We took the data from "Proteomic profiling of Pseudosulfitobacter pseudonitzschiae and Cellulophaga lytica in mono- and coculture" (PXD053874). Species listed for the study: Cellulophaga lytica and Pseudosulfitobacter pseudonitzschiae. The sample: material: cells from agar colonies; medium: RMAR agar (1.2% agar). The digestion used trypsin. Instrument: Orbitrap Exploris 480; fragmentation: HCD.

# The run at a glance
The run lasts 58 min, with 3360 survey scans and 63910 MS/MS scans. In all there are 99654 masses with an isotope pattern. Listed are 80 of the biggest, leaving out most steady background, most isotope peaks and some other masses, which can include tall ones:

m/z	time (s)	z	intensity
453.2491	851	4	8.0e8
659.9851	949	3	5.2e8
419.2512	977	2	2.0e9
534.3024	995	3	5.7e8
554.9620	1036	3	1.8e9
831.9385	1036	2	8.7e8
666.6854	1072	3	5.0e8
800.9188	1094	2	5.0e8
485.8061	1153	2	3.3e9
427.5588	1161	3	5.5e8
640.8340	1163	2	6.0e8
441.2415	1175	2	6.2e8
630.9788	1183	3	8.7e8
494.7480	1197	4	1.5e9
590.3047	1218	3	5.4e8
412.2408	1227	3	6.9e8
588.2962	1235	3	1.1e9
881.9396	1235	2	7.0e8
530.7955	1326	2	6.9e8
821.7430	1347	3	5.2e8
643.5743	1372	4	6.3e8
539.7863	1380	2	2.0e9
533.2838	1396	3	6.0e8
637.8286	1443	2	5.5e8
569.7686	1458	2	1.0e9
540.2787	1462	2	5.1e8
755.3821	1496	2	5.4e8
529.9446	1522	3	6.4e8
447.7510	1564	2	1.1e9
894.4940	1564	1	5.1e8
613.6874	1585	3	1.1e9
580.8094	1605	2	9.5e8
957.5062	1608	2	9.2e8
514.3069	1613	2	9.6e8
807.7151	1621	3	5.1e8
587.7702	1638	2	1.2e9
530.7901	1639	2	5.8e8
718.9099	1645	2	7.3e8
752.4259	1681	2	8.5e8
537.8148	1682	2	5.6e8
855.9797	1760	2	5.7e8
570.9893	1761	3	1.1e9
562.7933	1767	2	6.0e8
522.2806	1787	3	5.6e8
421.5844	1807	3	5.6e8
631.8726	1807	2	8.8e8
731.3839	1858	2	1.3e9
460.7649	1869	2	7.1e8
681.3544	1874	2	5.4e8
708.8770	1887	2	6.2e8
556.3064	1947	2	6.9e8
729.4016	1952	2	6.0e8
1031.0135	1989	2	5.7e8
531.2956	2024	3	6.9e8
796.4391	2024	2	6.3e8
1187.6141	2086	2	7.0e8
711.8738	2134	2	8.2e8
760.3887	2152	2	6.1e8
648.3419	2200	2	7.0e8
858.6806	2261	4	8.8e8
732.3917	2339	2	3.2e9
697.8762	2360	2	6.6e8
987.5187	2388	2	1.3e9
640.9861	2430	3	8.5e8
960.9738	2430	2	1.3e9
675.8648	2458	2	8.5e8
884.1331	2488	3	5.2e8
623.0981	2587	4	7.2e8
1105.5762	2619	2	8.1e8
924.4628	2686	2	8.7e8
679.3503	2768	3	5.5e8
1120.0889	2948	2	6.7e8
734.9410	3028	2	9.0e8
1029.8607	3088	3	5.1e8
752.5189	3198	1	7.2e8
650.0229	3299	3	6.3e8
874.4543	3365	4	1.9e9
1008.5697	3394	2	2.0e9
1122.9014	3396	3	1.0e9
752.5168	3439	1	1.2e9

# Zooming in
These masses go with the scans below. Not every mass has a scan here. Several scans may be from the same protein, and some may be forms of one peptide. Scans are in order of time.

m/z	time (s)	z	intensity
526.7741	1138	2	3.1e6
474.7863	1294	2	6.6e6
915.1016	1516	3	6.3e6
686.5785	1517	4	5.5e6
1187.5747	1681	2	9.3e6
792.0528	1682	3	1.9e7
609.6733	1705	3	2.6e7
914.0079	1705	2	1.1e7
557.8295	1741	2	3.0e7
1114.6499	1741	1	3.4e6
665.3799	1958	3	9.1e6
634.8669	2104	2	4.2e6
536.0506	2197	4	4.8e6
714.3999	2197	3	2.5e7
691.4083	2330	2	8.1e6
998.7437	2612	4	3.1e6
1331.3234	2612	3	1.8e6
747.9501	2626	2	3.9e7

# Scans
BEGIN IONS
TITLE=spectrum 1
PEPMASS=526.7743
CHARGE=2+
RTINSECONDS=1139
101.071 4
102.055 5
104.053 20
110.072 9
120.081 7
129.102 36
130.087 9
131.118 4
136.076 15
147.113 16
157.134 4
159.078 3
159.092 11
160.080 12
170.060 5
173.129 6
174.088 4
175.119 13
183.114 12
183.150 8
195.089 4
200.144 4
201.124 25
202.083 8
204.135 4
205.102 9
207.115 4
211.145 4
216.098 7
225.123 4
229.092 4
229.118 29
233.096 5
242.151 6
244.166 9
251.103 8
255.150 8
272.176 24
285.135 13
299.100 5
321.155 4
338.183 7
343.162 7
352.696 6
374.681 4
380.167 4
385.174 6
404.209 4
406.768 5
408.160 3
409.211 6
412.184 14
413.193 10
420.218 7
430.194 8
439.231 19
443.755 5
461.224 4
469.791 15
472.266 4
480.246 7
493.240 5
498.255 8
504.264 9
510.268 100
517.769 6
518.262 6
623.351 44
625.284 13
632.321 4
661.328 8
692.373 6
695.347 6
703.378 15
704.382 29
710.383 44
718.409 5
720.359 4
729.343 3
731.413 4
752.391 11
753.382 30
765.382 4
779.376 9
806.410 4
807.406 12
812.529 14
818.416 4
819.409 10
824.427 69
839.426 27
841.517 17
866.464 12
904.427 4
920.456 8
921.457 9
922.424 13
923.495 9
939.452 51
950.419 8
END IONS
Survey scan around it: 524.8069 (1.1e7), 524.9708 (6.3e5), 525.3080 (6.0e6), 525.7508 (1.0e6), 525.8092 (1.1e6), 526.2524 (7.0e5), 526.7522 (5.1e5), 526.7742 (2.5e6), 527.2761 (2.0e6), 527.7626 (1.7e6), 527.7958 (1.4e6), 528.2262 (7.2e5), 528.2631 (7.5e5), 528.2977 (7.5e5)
Hits: {"LDNSIATYR": "99%"}
Peak labels: 136.076 is immonium Y, 174.088 is int(NS-CO), 175.119 is y1, 201.124 is a2, 202.083 is int(NS), 229.118 is b2, 321.155 is y2-NH3, 338.183 is y2, 343.162 is b3, 412.184 is b4-H2O, 430.194 is b4, 439.231 is y3, 461.224 is y8-H2O^2+, 493.240 is y4-NH3, 510.268 is y4, 517.769 is parent-H2O^2+, 518.262 is parent-NH3^2+, 623.351 is y5, 692.373 is y6-H2O, 710.383 is y6, 806.410 is y7-H2O, 807.406 is y7-NH3, 824.427 is y7, 922.424 is y8-NH3, 939.452 is y8

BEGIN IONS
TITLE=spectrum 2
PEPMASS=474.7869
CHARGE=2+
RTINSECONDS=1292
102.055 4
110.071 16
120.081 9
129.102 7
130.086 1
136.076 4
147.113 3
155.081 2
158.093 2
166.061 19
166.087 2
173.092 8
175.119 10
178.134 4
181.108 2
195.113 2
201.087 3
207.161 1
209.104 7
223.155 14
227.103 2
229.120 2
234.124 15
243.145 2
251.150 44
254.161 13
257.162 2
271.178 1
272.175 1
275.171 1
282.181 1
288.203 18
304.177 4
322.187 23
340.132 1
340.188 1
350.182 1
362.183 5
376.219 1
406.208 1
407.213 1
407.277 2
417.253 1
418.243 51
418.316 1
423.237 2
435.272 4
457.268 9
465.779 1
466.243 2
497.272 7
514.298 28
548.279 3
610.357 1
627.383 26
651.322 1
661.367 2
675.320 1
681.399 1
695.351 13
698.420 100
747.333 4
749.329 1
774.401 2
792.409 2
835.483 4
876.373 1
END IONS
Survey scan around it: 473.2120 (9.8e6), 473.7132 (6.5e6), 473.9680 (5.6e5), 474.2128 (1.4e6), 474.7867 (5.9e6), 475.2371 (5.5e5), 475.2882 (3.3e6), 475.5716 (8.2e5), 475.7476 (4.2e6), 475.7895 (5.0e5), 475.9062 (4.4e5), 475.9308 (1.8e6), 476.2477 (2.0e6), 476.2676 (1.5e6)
Hits: {"LHALPELR": "99%"}
Peak labels: 102.055 is immonium E, 110.071 is immonium H, 158.093 is y1-NH3, 175.119 is y1, 181.108 is int(HA-CO), 209.104 is int(HA), 223.155 is a2, 227.103 is int(PE), 251.150 is b2, 271.178 is y2-NH3, 282.181 is int(ALP), 288.203 is y2, 304.177 is b3-H2O, 322.187 is b3, 340.188 is int(LPE), 407.277 is a4, 418.243 is y7^2+, 435.272 is b4, 465.779 is parent-H2O^2+, 497.272 is y4-NH3, 514.298 is y4, 610.357 is y5-NH3, 627.383 is y5, 661.367 is b6, 681.399 is y6-NH3, 698.420 is y6, 835.483 is y7

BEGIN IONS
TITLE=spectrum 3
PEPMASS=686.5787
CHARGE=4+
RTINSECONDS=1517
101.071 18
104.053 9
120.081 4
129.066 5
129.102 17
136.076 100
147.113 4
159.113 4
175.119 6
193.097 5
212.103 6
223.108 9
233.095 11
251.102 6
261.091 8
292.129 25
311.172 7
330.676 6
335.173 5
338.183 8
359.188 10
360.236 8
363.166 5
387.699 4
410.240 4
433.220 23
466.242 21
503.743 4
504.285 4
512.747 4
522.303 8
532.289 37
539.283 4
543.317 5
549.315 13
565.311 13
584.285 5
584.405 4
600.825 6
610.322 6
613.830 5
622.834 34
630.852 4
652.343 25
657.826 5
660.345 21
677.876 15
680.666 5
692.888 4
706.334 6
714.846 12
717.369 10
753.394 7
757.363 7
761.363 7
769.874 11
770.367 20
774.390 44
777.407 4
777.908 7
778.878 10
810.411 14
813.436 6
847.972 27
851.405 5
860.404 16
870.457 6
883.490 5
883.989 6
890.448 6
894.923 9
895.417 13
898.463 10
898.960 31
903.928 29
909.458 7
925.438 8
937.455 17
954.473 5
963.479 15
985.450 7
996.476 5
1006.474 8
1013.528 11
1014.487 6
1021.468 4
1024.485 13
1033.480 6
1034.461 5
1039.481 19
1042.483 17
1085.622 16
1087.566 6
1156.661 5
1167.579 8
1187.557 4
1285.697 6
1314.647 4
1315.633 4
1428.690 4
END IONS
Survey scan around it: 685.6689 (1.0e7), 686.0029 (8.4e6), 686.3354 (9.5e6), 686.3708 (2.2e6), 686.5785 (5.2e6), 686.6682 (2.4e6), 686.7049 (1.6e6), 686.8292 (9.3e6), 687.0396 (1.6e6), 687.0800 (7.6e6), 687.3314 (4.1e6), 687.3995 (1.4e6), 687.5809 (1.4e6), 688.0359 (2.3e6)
Hits: {"RFEVQGGYSYQNFKNDGTSVQYR": "99%"}
Peak labels: 101.071 is immonium Q, 120.081 is immonium F, 136.076 is immonium Y, 175.119 is y1, 223.108 is int(YS-CO), 251.102 is int(YS), 330.676 is b5^2+, 338.183 is y2, 359.188 is b6^2+, 387.699 is b7^2+, 433.220 is b3, 466.242 is y3, 503.743 is b9-H2O^2+, 512.747 is b9^2+, 532.289 is b4, 565.311 is y4, 652.343 is y5, 657.826 is y11^2+, 660.345 is b5, 714.846 is y12^2+, 717.369 is b6, 753.394 is y6, 757.363 is b7-NH3, 769.874 is y13-H2O^2+, 770.367 is y13-NH3^2+, 774.390 is b7, 778.878 is y13^2+, 810.411 is y7, 851.405 is y14-H2O^2+, 860.404 is y14^2+, 894.923 is y15-H2O^2+, 895.417 is y15-NH3^2+, 903.928 is y15^2+, 909.458 is a8, 925.438 is y8, 937.455 is b8, 985.450 is y16^2+, 1006.474 is b9-H2O, 1021.468 is y9-H2O, 1024.485 is b9, 1033.480 is y18-H2O^2+, 1039.481 is y9, 1042.483 is y18^2+, 1167.579 is y10, 1187.557 is b10, 1314.647 is y11, 1428.690 is y12
Another precursor seems to contribute: AGYAPNVVEAPESTSPLKVK [z=3] - 129.066 is b2, 147.113 is y1, 292.129 is b3, 363.166 is b4, 1085.622 is y10, 1156.661 is y11, 1285.697 is y12

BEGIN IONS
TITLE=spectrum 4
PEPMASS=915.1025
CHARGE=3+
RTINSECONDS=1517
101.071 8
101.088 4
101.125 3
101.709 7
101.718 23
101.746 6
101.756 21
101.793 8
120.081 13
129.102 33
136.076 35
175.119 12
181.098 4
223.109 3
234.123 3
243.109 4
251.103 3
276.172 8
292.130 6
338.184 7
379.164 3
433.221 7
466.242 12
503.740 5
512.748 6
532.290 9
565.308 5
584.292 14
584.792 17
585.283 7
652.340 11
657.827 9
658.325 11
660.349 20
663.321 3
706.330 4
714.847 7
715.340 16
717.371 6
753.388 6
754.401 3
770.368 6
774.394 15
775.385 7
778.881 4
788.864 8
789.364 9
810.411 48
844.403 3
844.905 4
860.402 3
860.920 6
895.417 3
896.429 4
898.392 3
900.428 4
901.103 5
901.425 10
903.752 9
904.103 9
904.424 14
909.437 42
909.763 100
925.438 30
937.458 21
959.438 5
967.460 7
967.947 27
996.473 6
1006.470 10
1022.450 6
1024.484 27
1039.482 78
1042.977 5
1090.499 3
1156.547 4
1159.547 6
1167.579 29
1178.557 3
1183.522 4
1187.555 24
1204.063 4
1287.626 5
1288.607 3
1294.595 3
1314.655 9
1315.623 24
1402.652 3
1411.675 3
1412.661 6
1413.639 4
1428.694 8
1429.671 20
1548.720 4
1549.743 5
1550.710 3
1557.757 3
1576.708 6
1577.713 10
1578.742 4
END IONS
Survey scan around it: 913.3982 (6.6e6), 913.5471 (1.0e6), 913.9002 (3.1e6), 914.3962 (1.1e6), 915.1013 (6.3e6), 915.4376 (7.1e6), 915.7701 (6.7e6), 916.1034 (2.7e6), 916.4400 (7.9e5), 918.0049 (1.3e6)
The same neutral mass as scan 3, in a different charge state and at about the same time. The peaks in common include that scan's y9, y10, y11, y11^2+, y12, y12^2+, y13^2+ and y14^2+.
Hits: {"RFEVQGGYSYQNFKNDGTSVQYR": "99%"}
Peak labels: 101.071 is immonium Q, 120.081 is immonium F, 136.076 is immonium Y, 175.119 is y1, 223.109 is int(YS-CO), 243.109 is int(QN), 251.103 is int(YS), 276.172 is int(FK), 292.130 is int(YQ), 338.184 is y2, 379.164 is int(SYQ), 433.221 is b3, 466.242 is y3, 503.740 is b9-H2O^2+, 512.748 is b9^2+, 532.290 is b4, 565.308 is y4, 584.292 is y10^2+, 584.792 is y10^2+ isotope, 585.283 is b10-H2O^2+, 652.340 is y5, 657.827 is y11^2+, 658.325 is y11^2+ isotope, 660.349 is b5, 706.330 is b12-H2O^2+, 714.847 is y12^2+, 715.340 is b12^2+, 717.371 is b6, 753.388 is y6, 770.368 is y13-NH3^2+, 774.394 is b7, 778.881 is y13^2+, 788.864 is b13^2+, 789.364 is b13^2+ isotope, 810.411 is y7, 844.403 is b14-NH3^2+, 844.905 is b14-NH3^2+ isotope, 860.402 is y14^2+, 895.417 is y15-NH3^2+, 901.425 is b15-NH3^2+, 909.437 is parent-NH3^3+, 909.763 is parent-NH3^3+ isotope, 925.438 is y8, 937.458 is b8, 967.460 is b16^2+, 1006.470 is b9-H2O, 1022.450 is y9-NH3, 1024.484 is b9, 1039.482 is y9, 1167.579 is y10, 1187.555 is b10, 1314.655 is y11, 1315.623 is b11, 1411.675 is y12-NH3, 1428.694 is y12, 1429.671 is b12, 1548.720 is a13, 1576.708 is b13, 1577.713 is b13 isotope

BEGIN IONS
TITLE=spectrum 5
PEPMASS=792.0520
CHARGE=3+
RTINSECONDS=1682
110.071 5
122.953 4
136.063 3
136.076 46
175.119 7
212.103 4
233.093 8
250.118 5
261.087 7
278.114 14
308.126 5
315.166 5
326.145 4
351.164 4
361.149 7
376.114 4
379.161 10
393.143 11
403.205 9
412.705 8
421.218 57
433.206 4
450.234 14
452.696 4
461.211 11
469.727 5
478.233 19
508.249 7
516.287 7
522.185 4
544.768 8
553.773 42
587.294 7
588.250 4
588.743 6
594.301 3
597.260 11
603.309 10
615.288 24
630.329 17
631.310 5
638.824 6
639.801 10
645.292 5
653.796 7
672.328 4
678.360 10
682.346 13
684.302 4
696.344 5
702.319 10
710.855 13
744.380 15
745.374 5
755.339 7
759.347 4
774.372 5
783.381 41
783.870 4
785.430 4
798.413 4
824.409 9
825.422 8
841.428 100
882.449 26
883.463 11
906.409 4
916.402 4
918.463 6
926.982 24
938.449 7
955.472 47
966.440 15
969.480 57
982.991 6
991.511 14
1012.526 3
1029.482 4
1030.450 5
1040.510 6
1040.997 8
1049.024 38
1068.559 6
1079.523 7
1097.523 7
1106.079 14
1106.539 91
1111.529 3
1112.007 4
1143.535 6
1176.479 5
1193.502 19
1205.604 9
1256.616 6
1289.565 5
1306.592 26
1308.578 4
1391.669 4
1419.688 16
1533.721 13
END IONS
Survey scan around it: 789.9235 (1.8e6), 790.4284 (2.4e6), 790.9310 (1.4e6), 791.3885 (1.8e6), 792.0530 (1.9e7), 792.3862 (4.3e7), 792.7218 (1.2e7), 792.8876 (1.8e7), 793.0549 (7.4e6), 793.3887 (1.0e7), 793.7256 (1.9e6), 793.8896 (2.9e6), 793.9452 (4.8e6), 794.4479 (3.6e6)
Hits: {"YNDESGLREELINPNNLNNR": "99%"}
Peak labels: 136.076 is immonium Y, 175.119 is y1, 212.103 is int(NP), 250.118 is a2, 261.087 is b2-NH3, 278.114 is b2, 326.145 is int(NPN), 376.114 is b3-NH3, 393.143 is b3, 403.205 is y3, 412.705 is y7-NH3^2+, 421.218 is y7^2+, 469.727 is y8-NH3^2+, 478.233 is y8^2+, 516.287 is y4, 522.185 is b4, 588.250 is b10-H2O^2+, 588.743 is b10-NH3^2+, 597.260 is b10^2+, 630.329 is y5, 645.292 is b11-NH3^2+, 653.796 is b11^2+, 744.380 is y6, 798.413 is y13^2+, 824.409 is y7-NH3, 841.428 is y7, 883.463 is y15^2+, 918.463 is y16-NH3^2+, 926.982 is y16^2+, 938.449 is y8-NH3, 955.472 is y8, 982.991 is y17-NH3^2+, 991.511 is y17^2+, 1040.510 is y18-NH3^2+, 1049.024 is y18^2+, 1068.559 is y9, 1097.523 is y19-NH3^2+, 1176.479 is b10-NH3, 1193.502 is b10, 1289.565 is b11-NH3, 1306.592 is b11, 1419.688 is b12, 1533.721 is b13

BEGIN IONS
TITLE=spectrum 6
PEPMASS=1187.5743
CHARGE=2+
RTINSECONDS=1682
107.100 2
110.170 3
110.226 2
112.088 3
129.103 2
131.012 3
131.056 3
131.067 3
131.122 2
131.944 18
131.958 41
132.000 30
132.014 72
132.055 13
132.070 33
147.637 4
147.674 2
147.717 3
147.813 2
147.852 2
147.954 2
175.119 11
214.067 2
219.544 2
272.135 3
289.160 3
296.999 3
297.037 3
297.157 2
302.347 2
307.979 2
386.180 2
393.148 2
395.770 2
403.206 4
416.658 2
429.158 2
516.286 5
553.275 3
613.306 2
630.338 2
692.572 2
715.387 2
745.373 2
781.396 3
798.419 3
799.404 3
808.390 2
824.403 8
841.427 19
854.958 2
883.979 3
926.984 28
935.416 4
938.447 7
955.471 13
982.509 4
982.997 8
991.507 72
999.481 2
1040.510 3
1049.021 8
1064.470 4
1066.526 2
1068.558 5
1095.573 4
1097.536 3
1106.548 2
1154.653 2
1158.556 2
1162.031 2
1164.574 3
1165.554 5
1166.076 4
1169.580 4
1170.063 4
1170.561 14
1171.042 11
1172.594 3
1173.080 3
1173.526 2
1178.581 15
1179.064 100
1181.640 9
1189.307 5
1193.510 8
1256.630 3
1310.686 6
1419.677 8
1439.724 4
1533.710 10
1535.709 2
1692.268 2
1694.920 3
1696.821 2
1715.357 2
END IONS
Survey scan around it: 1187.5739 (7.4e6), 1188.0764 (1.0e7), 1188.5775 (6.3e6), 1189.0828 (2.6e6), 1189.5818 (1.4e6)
Same neutral mass as scan 5, in a different charge state and at about the same time. Shared peaks include scan 5's y5, y7, y8, y9, y13^2+, y16^2+, y17^2+ and y18^2+.
Hits: {"YNDESGLREELINPNNLNNR": "99%"}
Peak labels: 112.088 is immonium R-NH3, 175.119 is y1, 272.135 is y2-NH3, 289.160 is y2, 386.180 is y3-NH3, 403.206 is y3, 516.286 is y4, 553.275 is int(PNNLN), 613.306 is y5-NH3, 630.338 is y5, 798.419 is y13^2+, 824.403 is y7-NH3, 841.427 is y7, 854.958 is y14^2+, 926.984 is y16^2+, 935.416 is b8, 938.447 is y8-NH3, 955.471 is y8, 982.509 is y17-H2O^2+, 982.997 is y17-NH3^2+, 991.507 is y17^2+, 1040.510 is y18-NH3^2+, 1049.021 is y18^2+, 1064.470 is b9, 1068.558 is y9, 1097.536 is y19-NH3^2+, 1178.581 is parent-H2O^2+, 1179.064 is parent-NH3^2+, 1181.640 is y10, 1193.510 is b10, 1310.686 is y11, 1419.677 is b12, 1439.724 is y12, 1533.710 is b13

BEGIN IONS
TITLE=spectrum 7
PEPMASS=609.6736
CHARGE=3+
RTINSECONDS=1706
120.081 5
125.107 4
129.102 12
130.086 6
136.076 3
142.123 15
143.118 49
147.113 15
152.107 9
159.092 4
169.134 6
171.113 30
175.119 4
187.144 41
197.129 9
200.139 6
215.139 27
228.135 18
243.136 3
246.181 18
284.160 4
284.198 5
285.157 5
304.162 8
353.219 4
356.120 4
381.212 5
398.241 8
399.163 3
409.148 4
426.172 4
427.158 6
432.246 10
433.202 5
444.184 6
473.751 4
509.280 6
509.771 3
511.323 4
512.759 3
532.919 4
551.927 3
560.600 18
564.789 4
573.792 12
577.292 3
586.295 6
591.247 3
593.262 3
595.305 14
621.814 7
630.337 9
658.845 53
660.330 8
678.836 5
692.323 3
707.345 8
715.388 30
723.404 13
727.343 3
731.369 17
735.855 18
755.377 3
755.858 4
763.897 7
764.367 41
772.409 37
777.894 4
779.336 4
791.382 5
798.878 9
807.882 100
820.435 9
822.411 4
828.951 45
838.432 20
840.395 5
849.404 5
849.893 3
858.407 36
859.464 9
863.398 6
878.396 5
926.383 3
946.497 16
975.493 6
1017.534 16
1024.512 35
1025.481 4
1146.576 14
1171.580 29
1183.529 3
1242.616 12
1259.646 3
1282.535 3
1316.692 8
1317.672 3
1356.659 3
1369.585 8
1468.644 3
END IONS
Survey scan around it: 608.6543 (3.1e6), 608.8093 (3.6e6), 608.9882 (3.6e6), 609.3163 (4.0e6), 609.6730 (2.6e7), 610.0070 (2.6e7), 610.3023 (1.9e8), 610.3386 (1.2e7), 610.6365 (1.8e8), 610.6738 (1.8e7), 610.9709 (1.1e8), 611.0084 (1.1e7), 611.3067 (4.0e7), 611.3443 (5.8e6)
Hits: {"AVLNLGLEASKANIEER": "99%"}
Peak labels: 143.118 is a2, 171.113 is b2, 175.119 is y1, 284.198 is b3, 285.157 is int(NLG), 304.162 is y2, 381.212 is b4-NH3, 398.241 is b4, 433.202 is y3, 473.751 is y8^2+, 511.323 is b5, 564.789 is y10-H2O^2+, 573.792 is y10^2+, 630.337 is y11^2+, 658.845 is y12^2+, 660.330 is y5, 715.388 is y13^2+, 731.369 is y6, 763.897 is y14-NH3^2+, 772.409 is y14^2+, 820.435 is y15-NH3^2+, 828.951 is y15^2+, 859.464 is y7, 946.497 is y8, 1017.534 is y9, 1146.576 is y10, 1316.692 is y12

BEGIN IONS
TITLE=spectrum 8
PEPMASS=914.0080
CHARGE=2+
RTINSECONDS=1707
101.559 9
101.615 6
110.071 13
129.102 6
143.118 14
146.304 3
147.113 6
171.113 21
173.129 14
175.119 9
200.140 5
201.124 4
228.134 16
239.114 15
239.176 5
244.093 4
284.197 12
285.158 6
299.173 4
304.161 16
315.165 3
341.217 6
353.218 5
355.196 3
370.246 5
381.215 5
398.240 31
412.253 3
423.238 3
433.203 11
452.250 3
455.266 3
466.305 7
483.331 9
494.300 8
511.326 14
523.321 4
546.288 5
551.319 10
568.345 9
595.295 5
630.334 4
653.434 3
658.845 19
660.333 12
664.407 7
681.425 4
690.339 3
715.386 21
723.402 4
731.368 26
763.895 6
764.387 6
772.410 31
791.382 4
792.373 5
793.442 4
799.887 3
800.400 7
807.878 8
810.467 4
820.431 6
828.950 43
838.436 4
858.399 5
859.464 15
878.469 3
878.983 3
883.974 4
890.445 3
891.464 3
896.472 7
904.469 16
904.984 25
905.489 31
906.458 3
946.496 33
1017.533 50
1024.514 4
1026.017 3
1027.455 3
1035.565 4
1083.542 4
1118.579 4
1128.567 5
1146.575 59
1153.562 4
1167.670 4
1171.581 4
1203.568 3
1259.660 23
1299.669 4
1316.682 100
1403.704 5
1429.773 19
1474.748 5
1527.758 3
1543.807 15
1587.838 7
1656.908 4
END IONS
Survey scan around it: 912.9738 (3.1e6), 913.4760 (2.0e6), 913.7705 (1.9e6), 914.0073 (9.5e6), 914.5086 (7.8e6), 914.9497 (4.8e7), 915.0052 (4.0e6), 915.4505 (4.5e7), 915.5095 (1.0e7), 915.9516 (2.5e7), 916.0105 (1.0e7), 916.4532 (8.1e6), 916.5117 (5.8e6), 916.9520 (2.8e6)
Same neutral mass as scan 7, at another charge and at about the same time. Recurring here: scan 7's y9, y10, y11^2+, y12, y12^2+, y13^2+, y14^2+ and y15^2+.
Hits: {"AVLNLGLEASKANIEER": "99%"}
Peak labels: 143.118 is a2, 171.113 is b2, 175.119 is y1, 200.140 is int(KA), 228.134 is int(LN), 284.197 is b3, 285.158 is int(NLG), 299.173 is int(ANI), 304.161 is y2, 341.217 is int(LNL), 370.246 is a4, 381.215 is b4-NH3, 398.240 is b4, 433.203 is y3, 483.331 is a5, 494.300 is b5-NH3, 511.326 is b5, 546.288 is y4, 551.319 is b6-NH3, 568.345 is b6, 630.334 is y11^2+, 653.434 is a7, 658.845 is y12^2+, 660.333 is y5, 664.407 is b7-NH3, 681.425 is b7, 715.386 is y13^2+, 731.368 is y6, 763.895 is y14-NH3^2+, 772.410 is y14^2+, 793.442 is b8-NH3, 810.467 is b8, 820.431 is y15-NH3^2+, 828.950 is y15^2+, 859.464 is y7, 905.489 is parent-NH3^2+, 946.496 is y8, 1017.533 is y9, 1128.567 is y10-H2O, 1146.575 is y10, 1167.670 is b12, 1259.660 is y11, 1316.682 is y12, 1429.773 is y13, 1543.807 is y14

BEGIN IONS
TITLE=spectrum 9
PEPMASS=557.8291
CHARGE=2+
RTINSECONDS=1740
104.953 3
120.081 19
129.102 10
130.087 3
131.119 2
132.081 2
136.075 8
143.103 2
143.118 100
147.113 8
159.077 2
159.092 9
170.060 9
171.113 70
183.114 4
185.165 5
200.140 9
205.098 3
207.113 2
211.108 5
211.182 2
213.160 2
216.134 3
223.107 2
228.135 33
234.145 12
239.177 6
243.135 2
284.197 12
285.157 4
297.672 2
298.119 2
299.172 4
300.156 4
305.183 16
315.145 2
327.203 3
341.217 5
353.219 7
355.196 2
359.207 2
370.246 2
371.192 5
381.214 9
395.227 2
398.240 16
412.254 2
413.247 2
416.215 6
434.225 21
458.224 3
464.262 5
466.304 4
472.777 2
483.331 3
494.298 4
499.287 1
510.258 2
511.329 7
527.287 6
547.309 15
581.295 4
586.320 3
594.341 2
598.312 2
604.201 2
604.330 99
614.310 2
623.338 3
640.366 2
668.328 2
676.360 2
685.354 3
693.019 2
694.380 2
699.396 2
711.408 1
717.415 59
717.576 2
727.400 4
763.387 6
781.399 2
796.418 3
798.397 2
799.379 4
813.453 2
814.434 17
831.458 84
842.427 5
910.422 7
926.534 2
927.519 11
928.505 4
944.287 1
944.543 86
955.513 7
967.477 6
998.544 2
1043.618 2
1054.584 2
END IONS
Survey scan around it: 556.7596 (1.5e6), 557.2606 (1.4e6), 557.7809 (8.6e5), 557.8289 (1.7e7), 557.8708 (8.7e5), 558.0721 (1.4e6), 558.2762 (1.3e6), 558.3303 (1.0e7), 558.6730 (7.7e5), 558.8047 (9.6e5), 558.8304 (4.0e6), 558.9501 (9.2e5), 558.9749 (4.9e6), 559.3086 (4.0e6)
Against scan 7, this peptide measures about 712.36 Da lighter. Shared peaks include scan 7's b2, b3, b4 and b5. Shifted by that mass: that scan's y7 to 147.113 (y1 here), y8 to 234.145 (y2 here), y9 to 305.183 (y3 here), y10 to 434.225 (y4 here), y12 to 604.330 (y6 here).
Hits: {"AVLNLGLEASK": "99%"}
Peak labels: 129.102 is y1-H2O, 130.087 is y1-NH3, 143.118 is a2, 147.113 is y1, 159.077 is int(AS), 171.113 is b2, 185.165 is int(VL-CO), 200.140 is int(LN-CO), 213.160 is int(VL), 216.134 is y2-H2O, 228.135 is int(LN), 234.145 is y2, 243.135 is int(LE), 284.197 is b3, 285.157 is int(NLG), 300.156 is int(GLE), 305.183 is y3, 327.203 is int(VLN), 341.217 is int(LNL), 359.207 is y7^2+, 370.246 is a4, 371.192 is int(GLEA), 381.214 is b4-NH3, 398.240 is b4, 416.215 is y4-H2O, 434.225 is y4, 464.262 is y9-NH3^2+, 472.777 is y9^2+, 483.331 is a5, 494.298 is b5-NH3, 511.329 is b5, 547.309 is y5, 586.320 is y6-H2O, 604.330 is y6, 717.415 is y7, 813.453 is y8-H2O, 814.434 is y8-NH3, 831.458 is y8, 926.534 is y9-H2O, 927.519 is y9-NH3, 944.543 is y9, 1043.618 is y10

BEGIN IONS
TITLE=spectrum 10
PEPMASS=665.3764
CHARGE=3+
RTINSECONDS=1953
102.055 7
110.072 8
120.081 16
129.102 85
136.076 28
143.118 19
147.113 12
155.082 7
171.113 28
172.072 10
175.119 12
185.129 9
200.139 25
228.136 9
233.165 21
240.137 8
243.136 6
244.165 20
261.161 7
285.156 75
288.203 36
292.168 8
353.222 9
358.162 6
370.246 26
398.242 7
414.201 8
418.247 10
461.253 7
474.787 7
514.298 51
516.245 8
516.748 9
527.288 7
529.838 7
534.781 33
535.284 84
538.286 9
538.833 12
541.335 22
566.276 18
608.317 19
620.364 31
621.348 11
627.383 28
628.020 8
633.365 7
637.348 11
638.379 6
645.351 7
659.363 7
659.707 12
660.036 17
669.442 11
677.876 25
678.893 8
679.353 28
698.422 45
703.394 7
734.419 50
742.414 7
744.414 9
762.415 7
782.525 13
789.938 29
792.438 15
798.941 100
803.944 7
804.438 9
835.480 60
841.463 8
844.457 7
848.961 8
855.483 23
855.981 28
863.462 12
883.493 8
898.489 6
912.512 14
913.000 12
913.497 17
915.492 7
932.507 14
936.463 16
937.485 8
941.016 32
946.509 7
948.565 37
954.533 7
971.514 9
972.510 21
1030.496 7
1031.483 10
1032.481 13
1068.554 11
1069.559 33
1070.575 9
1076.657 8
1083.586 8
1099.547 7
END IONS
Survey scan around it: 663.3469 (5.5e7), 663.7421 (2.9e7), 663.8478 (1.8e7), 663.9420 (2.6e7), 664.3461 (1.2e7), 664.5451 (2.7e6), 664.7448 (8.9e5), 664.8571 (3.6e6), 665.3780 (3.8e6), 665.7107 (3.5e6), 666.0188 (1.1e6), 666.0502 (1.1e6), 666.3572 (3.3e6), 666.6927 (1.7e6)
Against scan 2, this peptide measures about 1045.55 Da heavier. Shared peaks include that scan's y1, y2, y4, y5, y6, y7 and y7^2+.
Hits: {"LGNIELDYKLHALPELR": "99%"}
Peak labels: 102.055 is immonium E, 110.072 is immonium H, 136.076 is immonium Y, 143.118 is a2, 171.113 is b2, 172.072 is int(GN), 175.119 is y1, 185.129 is int(AL), 200.139 is int(NI-CO), 228.136 is int(NI), 243.136 is int(IE), 285.156 is b3, 288.203 is y2, 292.168 is int(YK), 358.162 is int(ELD), 370.246 is a4, 398.242 is b4, 414.201 is int(GNIE), 418.247 is y7^2+, 474.787 is y8^2+, 514.298 is y4, 527.288 is b5, 538.833 is y9^2+, 620.364 is y10^2+, 627.383 is y5, 677.876 is y11^2+, 698.422 is y6, 734.419 is y12^2+, 789.938 is y13-H2O^2+, 798.941 is y13^2+, 835.480 is y7, 855.483 is y14^2+, 855.981 is y14^2+ isotope, 912.512 is y15^2+, 932.507 is y16-NH3^2+, 941.016 is y16^2+, 948.565 is y8, 1076.657 is y9

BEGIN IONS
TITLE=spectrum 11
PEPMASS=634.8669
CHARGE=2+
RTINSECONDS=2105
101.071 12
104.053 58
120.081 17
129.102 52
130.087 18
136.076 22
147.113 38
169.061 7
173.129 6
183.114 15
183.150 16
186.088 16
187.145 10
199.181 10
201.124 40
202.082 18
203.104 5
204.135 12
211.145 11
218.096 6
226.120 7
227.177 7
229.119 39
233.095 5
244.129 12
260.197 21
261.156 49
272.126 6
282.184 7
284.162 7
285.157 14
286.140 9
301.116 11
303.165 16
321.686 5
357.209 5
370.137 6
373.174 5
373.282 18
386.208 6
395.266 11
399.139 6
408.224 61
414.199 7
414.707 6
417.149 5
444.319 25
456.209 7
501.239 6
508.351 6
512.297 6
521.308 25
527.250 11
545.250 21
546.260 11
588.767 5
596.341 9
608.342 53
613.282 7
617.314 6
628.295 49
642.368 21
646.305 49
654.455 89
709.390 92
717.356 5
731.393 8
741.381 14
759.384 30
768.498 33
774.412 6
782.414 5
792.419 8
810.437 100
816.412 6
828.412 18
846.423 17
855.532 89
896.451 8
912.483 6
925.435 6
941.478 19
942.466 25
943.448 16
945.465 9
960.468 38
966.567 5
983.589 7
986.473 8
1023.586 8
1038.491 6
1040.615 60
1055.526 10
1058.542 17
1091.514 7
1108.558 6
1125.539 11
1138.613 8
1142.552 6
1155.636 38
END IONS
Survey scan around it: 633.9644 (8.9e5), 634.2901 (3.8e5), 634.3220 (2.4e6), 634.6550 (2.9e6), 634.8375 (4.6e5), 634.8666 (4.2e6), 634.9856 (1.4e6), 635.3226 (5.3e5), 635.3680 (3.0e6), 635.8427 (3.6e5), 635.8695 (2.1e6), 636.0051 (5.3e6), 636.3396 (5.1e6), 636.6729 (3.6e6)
Hits: {"LDGQSNPLALLK": "99%"}
Peak labels: 101.071 is immonium Q, 129.102 is y1-H2O, 130.087 is y1-NH3, 147.113 is y1, 201.124 is a2, 229.119 is b2, 260.197 is y2, 282.184 is int(PLA), 286.140 is b3, 301.116 is int(DGQ), 373.282 is y3, 395.266 is int(PLAL), 414.199 is b4, 444.319 is y4, 508.351 is int(PLALL), 512.297 is y10-NH3^2+, 654.455 is y6, 768.498 is y7, 855.532 is y8, 896.451 is b9, 966.567 is y9-NH3, 983.589 is y9, 1023.586 is y10-NH3, 1040.615 is y10, 1138.613 is y11-NH3, 1155.636 is y11

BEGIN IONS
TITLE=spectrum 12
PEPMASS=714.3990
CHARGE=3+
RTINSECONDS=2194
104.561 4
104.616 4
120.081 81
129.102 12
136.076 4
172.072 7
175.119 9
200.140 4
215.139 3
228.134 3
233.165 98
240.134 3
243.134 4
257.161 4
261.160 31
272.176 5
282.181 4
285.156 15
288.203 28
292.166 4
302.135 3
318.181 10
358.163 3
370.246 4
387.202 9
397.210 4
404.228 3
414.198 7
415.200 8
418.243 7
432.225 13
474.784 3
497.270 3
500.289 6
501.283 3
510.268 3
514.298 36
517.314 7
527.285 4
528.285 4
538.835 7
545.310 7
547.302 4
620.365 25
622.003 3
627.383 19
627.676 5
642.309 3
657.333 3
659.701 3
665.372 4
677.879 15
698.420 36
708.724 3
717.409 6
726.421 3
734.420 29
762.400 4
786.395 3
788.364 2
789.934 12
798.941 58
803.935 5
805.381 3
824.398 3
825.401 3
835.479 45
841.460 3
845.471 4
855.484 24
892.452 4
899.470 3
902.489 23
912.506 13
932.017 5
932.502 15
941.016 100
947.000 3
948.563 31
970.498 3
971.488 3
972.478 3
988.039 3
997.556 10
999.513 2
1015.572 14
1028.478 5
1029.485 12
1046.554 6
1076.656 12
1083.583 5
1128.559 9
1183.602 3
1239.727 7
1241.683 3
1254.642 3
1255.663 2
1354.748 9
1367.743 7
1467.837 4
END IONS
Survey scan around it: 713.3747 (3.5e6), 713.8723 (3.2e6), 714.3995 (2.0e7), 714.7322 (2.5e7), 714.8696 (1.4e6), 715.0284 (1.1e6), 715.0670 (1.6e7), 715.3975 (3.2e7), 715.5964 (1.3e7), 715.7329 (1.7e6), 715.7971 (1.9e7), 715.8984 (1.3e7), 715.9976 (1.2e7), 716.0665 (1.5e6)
Against scan 10, the neutral mass is about 147.07 Da heavier. The peaks in common include scan 10's y9^2+, y10^2+, y11^2+, y12^2+, y13^2+, y14^2+, y15^2+ and y16^2+. Shifted by that mass: that scan's b2 to 318.181 (b3 here), b3 to 432.225 (b4 here), b4 to 545.310 (b5 here).
Hits: {"FLGNIELDYKLHALPELR": "99%"}
Peak labels: 120.081 is immonium F, 136.076 is immonium Y, 172.072 is int(GN), 175.119 is y1, 200.140 is int(NI-CO), 215.139 is int(IE-CO), 228.134 is int(NI), 233.165 is a2, 243.134 is int(IE), 261.160 is b2, 282.181 is int(ALP), 285.156 is int(LGN), 288.203 is y2, 292.166 is int(YK), 318.181 is b3, 358.163 is int(ELD), 404.228 is a4, 414.198 is int(GNIE), 415.200 is b4-NH3, 418.243 is y7^2+, 432.225 is b4, 474.784 is y8^2+, 497.270 is y4-NH3, 514.298 is y4, 517.314 is a5, 528.285 is b5-NH3, 538.835 is y9^2+, 545.310 is b5, 620.365 is y10^2+, 627.383 is y5, 627.676 is y16^3+, 665.372 is y17^3+, 677.879 is y11^2+, 698.420 is y6, 708.724 is parent-NH3^3+, 734.420 is y12^2+, 789.934 is y13-H2O^2+, 798.941 is y13^2+, 835.479 is y7, 855.484 is y14^2+, 912.506 is y15^2+, 932.017 is y16-H2O^2+, 932.502 is y16-NH3^2+, 941.016 is y16^2+, 948.563 is y8, 997.556 is y17^2+, 1076.656 is y9, 1239.727 is y10, 1354.748 is y11, 1467.837 is y12
Another precursor seems to contribute: EATIIGQGIGMALR [z=2] - 302.135 is b3, 547.302 is y5, 717.409 is y7, 845.471 is y8, 902.489 is y9, 1015.572 is y10

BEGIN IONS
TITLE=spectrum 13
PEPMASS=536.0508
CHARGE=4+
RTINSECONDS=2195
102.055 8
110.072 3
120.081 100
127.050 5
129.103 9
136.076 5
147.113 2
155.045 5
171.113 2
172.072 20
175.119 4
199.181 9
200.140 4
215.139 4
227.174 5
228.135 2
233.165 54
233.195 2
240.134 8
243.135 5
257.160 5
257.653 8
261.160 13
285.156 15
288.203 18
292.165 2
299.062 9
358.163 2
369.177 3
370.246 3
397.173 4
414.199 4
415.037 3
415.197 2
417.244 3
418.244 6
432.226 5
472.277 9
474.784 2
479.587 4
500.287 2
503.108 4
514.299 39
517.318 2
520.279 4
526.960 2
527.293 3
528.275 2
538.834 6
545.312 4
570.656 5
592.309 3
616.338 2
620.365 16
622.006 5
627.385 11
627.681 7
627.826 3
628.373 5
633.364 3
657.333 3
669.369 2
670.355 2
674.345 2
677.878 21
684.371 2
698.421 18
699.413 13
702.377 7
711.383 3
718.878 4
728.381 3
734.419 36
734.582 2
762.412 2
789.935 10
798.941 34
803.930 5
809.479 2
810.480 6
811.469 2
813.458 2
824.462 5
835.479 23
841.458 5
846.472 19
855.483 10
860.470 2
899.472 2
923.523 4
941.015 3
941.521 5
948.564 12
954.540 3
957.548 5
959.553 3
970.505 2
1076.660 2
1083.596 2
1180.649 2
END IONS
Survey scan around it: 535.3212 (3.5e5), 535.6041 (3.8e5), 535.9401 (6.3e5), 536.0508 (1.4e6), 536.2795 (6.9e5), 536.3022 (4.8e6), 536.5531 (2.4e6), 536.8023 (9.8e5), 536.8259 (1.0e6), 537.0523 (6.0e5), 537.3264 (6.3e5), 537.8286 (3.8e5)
Same neutral mass as scan 12, in a different charge state and at about the same time. Recurring here: scan 12's y9^2+, y10^2+, y11^2+, y12^2+, y13^2+, y14^2+, y16^2+ and y16^3+.
Hits: {"FLGNIELDYKLHALPELR": "99%"}
Peak labels: 102.055 is immonium E, 110.072 is immonium H, 120.081 is immonium F, 136.076 is immonium Y, 171.113 is int(LG), 172.072 is int(GN), 175.119 is y1, 200.140 is int(NI-CO), 215.139 is int(IE-CO), 228.135 is int(NI), 233.165 is a2, 243.135 is int(IE), 257.653 is y4^2+, 261.160 is b2, 285.156 is int(LGN), 288.203 is y2, 292.165 is int(YK), 358.163 is int(ELD), 414.199 is int(GNIE), 415.197 is b4-NH3, 417.244 is y3, 418.244 is y7^2+, 432.226 is b4, 474.784 is y8^2+, 514.299 is y4, 520.279 is int(LDYK), 527.293 is b5-H2O, 538.834 is y9^2+, 545.312 is b5, 570.656 is y14^3+, 620.365 is y10^2+, 627.385 is y5, 627.681 is y16^3+, 669.369 is y11-NH3^2+, 674.345 is b6, 677.878 is y11^2+, 698.421 is y6, 734.419 is y12^2+, 789.935 is y13-H2O^2+, 798.941 is y13^2+, 835.479 is y7, 846.472 is y14-H2O^2+, 855.483 is y14^2+, 941.015 is y16^2+, 941.521 is y16^2+ isotope, 948.564 is y8, 1076.660 is y9

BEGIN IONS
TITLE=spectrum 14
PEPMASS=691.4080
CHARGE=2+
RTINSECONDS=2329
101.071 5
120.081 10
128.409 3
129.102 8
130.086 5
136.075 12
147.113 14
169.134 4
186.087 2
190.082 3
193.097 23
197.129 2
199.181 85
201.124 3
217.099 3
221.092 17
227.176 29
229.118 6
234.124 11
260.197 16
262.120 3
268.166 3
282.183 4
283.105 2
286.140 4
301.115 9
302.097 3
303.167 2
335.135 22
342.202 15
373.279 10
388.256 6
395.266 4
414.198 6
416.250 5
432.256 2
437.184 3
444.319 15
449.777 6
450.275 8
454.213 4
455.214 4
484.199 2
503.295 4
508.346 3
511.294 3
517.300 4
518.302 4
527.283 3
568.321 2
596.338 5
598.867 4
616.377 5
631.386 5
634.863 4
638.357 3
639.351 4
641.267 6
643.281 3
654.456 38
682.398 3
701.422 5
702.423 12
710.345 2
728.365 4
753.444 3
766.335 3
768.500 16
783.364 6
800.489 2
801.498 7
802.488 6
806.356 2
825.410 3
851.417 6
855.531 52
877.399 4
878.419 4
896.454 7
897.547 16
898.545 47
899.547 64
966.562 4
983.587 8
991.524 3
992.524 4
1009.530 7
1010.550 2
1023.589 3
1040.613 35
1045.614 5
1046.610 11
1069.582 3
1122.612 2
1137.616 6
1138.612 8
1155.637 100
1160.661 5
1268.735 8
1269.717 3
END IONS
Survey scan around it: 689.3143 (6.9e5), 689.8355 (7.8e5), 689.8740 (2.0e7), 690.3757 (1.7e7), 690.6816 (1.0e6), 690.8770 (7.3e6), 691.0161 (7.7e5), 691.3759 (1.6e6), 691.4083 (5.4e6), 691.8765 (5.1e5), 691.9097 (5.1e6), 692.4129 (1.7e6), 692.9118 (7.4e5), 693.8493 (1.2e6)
Relative to scan 11, this peptide measures about 113.08 Da heavier. The peaks in common include scan 11's y3, y4, y6, y7, y8, y9, y10 and y11. Moved by the same mass: that scan's b2 to 342.202 (b3 here), b4 to 527.283 (b5 here), b9 to 1009.530 (b10 here).
Hits: {"LLDGQSNPLALLK": "99%"}
Peak labels: 101.071 is immonium Q, 129.102 is y1-H2O, 130.086 is y1-NH3, 147.113 is y1, 186.087 is int(GQ), 199.181 is a2, 201.124 is int(LD-CO), 227.176 is b2, 229.118 is int(LD), 260.197 is y2, 282.183 is int(PLA), 286.140 is int(LDG), 301.115 is int(DGQ), 342.202 is b3, 373.279 is y3, 395.266 is int(PLAL), 414.198 is int(LDGQ), 444.319 is y4, 508.346 is int(PLALL), 527.283 is b5, 634.863 is y12^2+, 654.456 is y6, 682.398 is parent-H2O^2+, 710.345 is b7-H2O, 728.365 is b7, 768.500 is y7, 825.410 is b8, 855.531 is y8, 966.562 is y9-NH3, 983.587 is y9, 991.524 is b10-H2O, 1009.530 is b10, 1023.589 is y10-NH3, 1040.613 is y10, 1122.612 is b11, 1137.616 is y11-H2O, 1138.612 is y11-NH3, 1155.637 is y11

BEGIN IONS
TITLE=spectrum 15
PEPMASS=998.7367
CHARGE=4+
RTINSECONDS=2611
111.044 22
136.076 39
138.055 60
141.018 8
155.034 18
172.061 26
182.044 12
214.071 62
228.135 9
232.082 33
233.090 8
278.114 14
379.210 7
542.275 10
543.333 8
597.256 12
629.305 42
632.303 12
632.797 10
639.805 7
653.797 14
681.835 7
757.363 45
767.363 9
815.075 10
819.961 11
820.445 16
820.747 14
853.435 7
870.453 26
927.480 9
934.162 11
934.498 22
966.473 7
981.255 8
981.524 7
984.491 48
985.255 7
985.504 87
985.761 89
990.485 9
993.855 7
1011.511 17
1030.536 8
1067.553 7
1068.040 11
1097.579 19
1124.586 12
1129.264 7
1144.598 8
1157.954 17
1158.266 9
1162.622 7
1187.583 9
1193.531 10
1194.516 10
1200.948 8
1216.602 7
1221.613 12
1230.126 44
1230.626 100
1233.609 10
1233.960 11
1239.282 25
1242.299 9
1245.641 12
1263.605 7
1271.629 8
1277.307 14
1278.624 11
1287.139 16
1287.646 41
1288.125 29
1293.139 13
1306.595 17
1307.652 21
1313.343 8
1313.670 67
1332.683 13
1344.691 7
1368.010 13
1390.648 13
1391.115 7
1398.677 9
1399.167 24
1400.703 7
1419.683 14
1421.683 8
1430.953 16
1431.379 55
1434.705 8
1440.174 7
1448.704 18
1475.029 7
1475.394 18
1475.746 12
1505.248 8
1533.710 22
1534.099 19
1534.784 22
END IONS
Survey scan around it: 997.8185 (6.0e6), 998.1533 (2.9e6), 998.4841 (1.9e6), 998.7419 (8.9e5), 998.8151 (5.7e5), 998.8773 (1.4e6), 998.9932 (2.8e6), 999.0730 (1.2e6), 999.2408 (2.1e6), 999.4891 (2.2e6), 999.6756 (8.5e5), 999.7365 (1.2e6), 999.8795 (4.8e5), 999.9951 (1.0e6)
Compared with scan 5, this peptide measures about 1617.78 Da heavier. The peaks in common include scan 5's b2, b10^2+, b11, b11^2+, b12 and b13. Moved by the same mass, divided by the ion's charge: that scan's y7^2+ to 1230.126 (y20^2+ here), y8^2+ to 1287.139 (y21^2+ here).
Hits: {"YNDESGLREELINPNNLNNRYYNVLNLQSYFGR": "90%"}
Peak labels: 136.076 is immonium Y, 278.114 is b2, 379.210 is y3, 542.275 is y4, 597.256 is b10^2+, 629.305 is y5, 653.797 is b11^2+, 757.363 is y6, 767.363 is b13^2+, 853.435 is y7-NH3, 870.453 is y7, 966.473 is y8-H2O, 984.491 is y8, 1067.553 is y17^2+, 1097.579 is y9, 1124.586 is y18^2+, 1221.613 is y20-NH3^2+, 1230.126 is y20^2+, 1230.626 is y20^2+ isotope, 1278.624 is y21-NH3^2+, 1287.139 is y21^2+, 1287.646 is y21^2+ isotope, 1306.595 is b11, 1398.677 is b23^2+, 1399.167 is b23^2+ isotope, 1419.683 is b12, 1533.710 is b13

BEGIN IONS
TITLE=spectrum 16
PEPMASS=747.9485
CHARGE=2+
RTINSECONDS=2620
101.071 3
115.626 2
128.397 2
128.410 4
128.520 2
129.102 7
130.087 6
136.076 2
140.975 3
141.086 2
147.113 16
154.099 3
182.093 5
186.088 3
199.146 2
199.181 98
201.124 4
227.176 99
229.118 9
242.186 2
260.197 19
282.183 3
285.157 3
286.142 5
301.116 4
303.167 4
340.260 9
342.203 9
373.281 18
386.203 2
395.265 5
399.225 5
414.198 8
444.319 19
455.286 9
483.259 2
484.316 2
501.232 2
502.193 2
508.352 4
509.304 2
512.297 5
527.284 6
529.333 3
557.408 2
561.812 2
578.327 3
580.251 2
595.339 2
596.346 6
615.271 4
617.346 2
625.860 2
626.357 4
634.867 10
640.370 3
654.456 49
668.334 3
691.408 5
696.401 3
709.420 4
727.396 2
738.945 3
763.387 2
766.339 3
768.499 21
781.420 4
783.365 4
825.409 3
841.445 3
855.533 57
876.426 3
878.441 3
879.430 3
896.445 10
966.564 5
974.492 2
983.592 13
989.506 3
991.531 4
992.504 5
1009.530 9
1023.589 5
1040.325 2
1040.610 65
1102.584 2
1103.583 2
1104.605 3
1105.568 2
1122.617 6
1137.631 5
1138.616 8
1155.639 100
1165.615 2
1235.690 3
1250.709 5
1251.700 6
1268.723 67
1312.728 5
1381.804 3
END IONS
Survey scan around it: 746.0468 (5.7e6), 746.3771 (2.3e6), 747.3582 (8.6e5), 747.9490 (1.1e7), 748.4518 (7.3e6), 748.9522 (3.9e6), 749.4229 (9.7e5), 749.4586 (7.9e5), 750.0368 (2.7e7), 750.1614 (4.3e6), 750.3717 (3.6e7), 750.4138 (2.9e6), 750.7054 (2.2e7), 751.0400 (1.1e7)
Compared with scan 14, this peptide measures about 113.08 Da heavier. Shared peaks include scan 14's y4, y6, y7, y8, y9, y10, y11 and y12^2+. Shifted by that mass: scan 14's b3 to 455.286 (b4 here), b5 to 640.370 (b6 here), b7 to 841.445 (b8 here), b10 to 1122.617 (b11 here), b11 to 1235.690 (b12 here).
Hits: {"LLLDGQSNPLALLK": "99%"}
Peak labels: 101.071 is immonium Q, 129.102 is y1-H2O, 130.087 is y1-NH3, 147.113 is y1, 186.088 is int(GQ), 199.181 is a2, 201.124 is int(LD-CO), 227.176 is b2, 229.118 is int(LD), 242.186 is y2-H2O, 260.197 is y2, 282.183 is int(PLA), 286.142 is int(LDG), 301.116 is int(DGQ), 340.260 is b3, 342.203 is int(LLD), 373.281 is y3, 395.265 is int(PLAL), 399.225 is int(LLDG), 414.198 is int(LDGQ), 444.319 is y4, 455.286 is b4, 508.352 is int(PLALL), 512.297 is y10-NH3^2+, 557.408 is y5, 578.327 is y11^2+, 625.860 is y12-H2O^2+, 626.357 is y12-NH3^2+, 634.867 is y12^2+, 640.370 is b6, 654.456 is y6, 691.408 is y13^2+, 727.396 is b7, 738.945 is parent-H2O^2+, 768.499 is y7, 841.445 is b8, 855.533 is y8, 966.564 is y9-NH3, 983.592 is y9, 1023.589 is y10-NH3, 1040.610 is y10, 1104.605 is b11-H2O, 1122.617 is b11, 1137.631 is y11-H2O, 1138.616 is y11-NH3, 1155.639 is y11, 1235.690 is b12, 1250.709 is y12-H2O, 1251.700 is y12-NH3, 1268.723 is y12, 1381.804 is y13

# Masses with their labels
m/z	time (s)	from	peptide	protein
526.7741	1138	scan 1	LDNSIATYR	TonB-dependent receptor plug (F0RHI0)
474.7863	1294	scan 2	LHALPELR	TonB-dependent receptor plug (F0RHI0)
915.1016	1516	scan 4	RFEVQGGYSYQNFKNDGTSVQYR	TonB-dependent receptor plug (F0RHI0)
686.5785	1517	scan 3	RFEVQGGYSYQNFKNDGTSVQYR	TonB-dependent receptor plug (F0RHI0)
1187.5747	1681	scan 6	YNDESGLREELINPNNLNNR	TonB-dependent receptor plug (F0RHI0)
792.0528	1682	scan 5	YNDESGLREELINPNNLNNR	TonB-dependent receptor plug (F0RHI0)
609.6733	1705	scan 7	AVLNLGLEASKANIEER	TonB-dependent receptor plug (F0RHI0)
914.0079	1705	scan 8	AVLNLGLEASKANIEER	TonB-dependent receptor plug (F0RHI0)
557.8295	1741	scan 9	AVLNLGLEASK	TonB-dependent receptor plug (F0RHI0)
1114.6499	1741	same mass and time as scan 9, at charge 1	AVLNLGLEASK	TonB-dependent receptor plug (F0RHI0)
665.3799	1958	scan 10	LGNIELDYKLHALPELR	TonB-dependent receptor plug (F0RHI0)
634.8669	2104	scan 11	LDGQSNPLALLK	TonB-dependent receptor plug (F0RHI0)
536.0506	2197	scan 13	FLGNIELDYKLHALPELR	TonB-dependent receptor plug (F0RHI0)
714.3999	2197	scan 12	FLGNIELDYKLHALPELR	TonB-dependent receptor plug (F0RHI0)
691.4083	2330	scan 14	LLDGQSNPLALLK	TonB-dependent receptor plug (F0RHI0)
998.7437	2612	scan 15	YNDESGLREELINPNNLNNRYYNVLNLQSYFGR	TonB-dependent receptor plug (F0RHI0)
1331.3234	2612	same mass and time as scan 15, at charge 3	YNDESGLREELINPNNLNNRYYNVLNLQSYFGR	TonB-dependent receptor plug (F0RHI0)
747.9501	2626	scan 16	LLLDGQSNPLALLK	TonB-dependent receptor plug (F0RHI0)

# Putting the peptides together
- Scans 1, 2, 3, 4, 5, 6, 7, 8, 9, 10, 11, 12, 13, 14, 15 and 16: 12 peptides of TonB-dependent receptor plug (Celly_2429, F0RHI0). These scans cover residues 430-443, 454-488, 490-498 and 545-600 of its 1027 residues.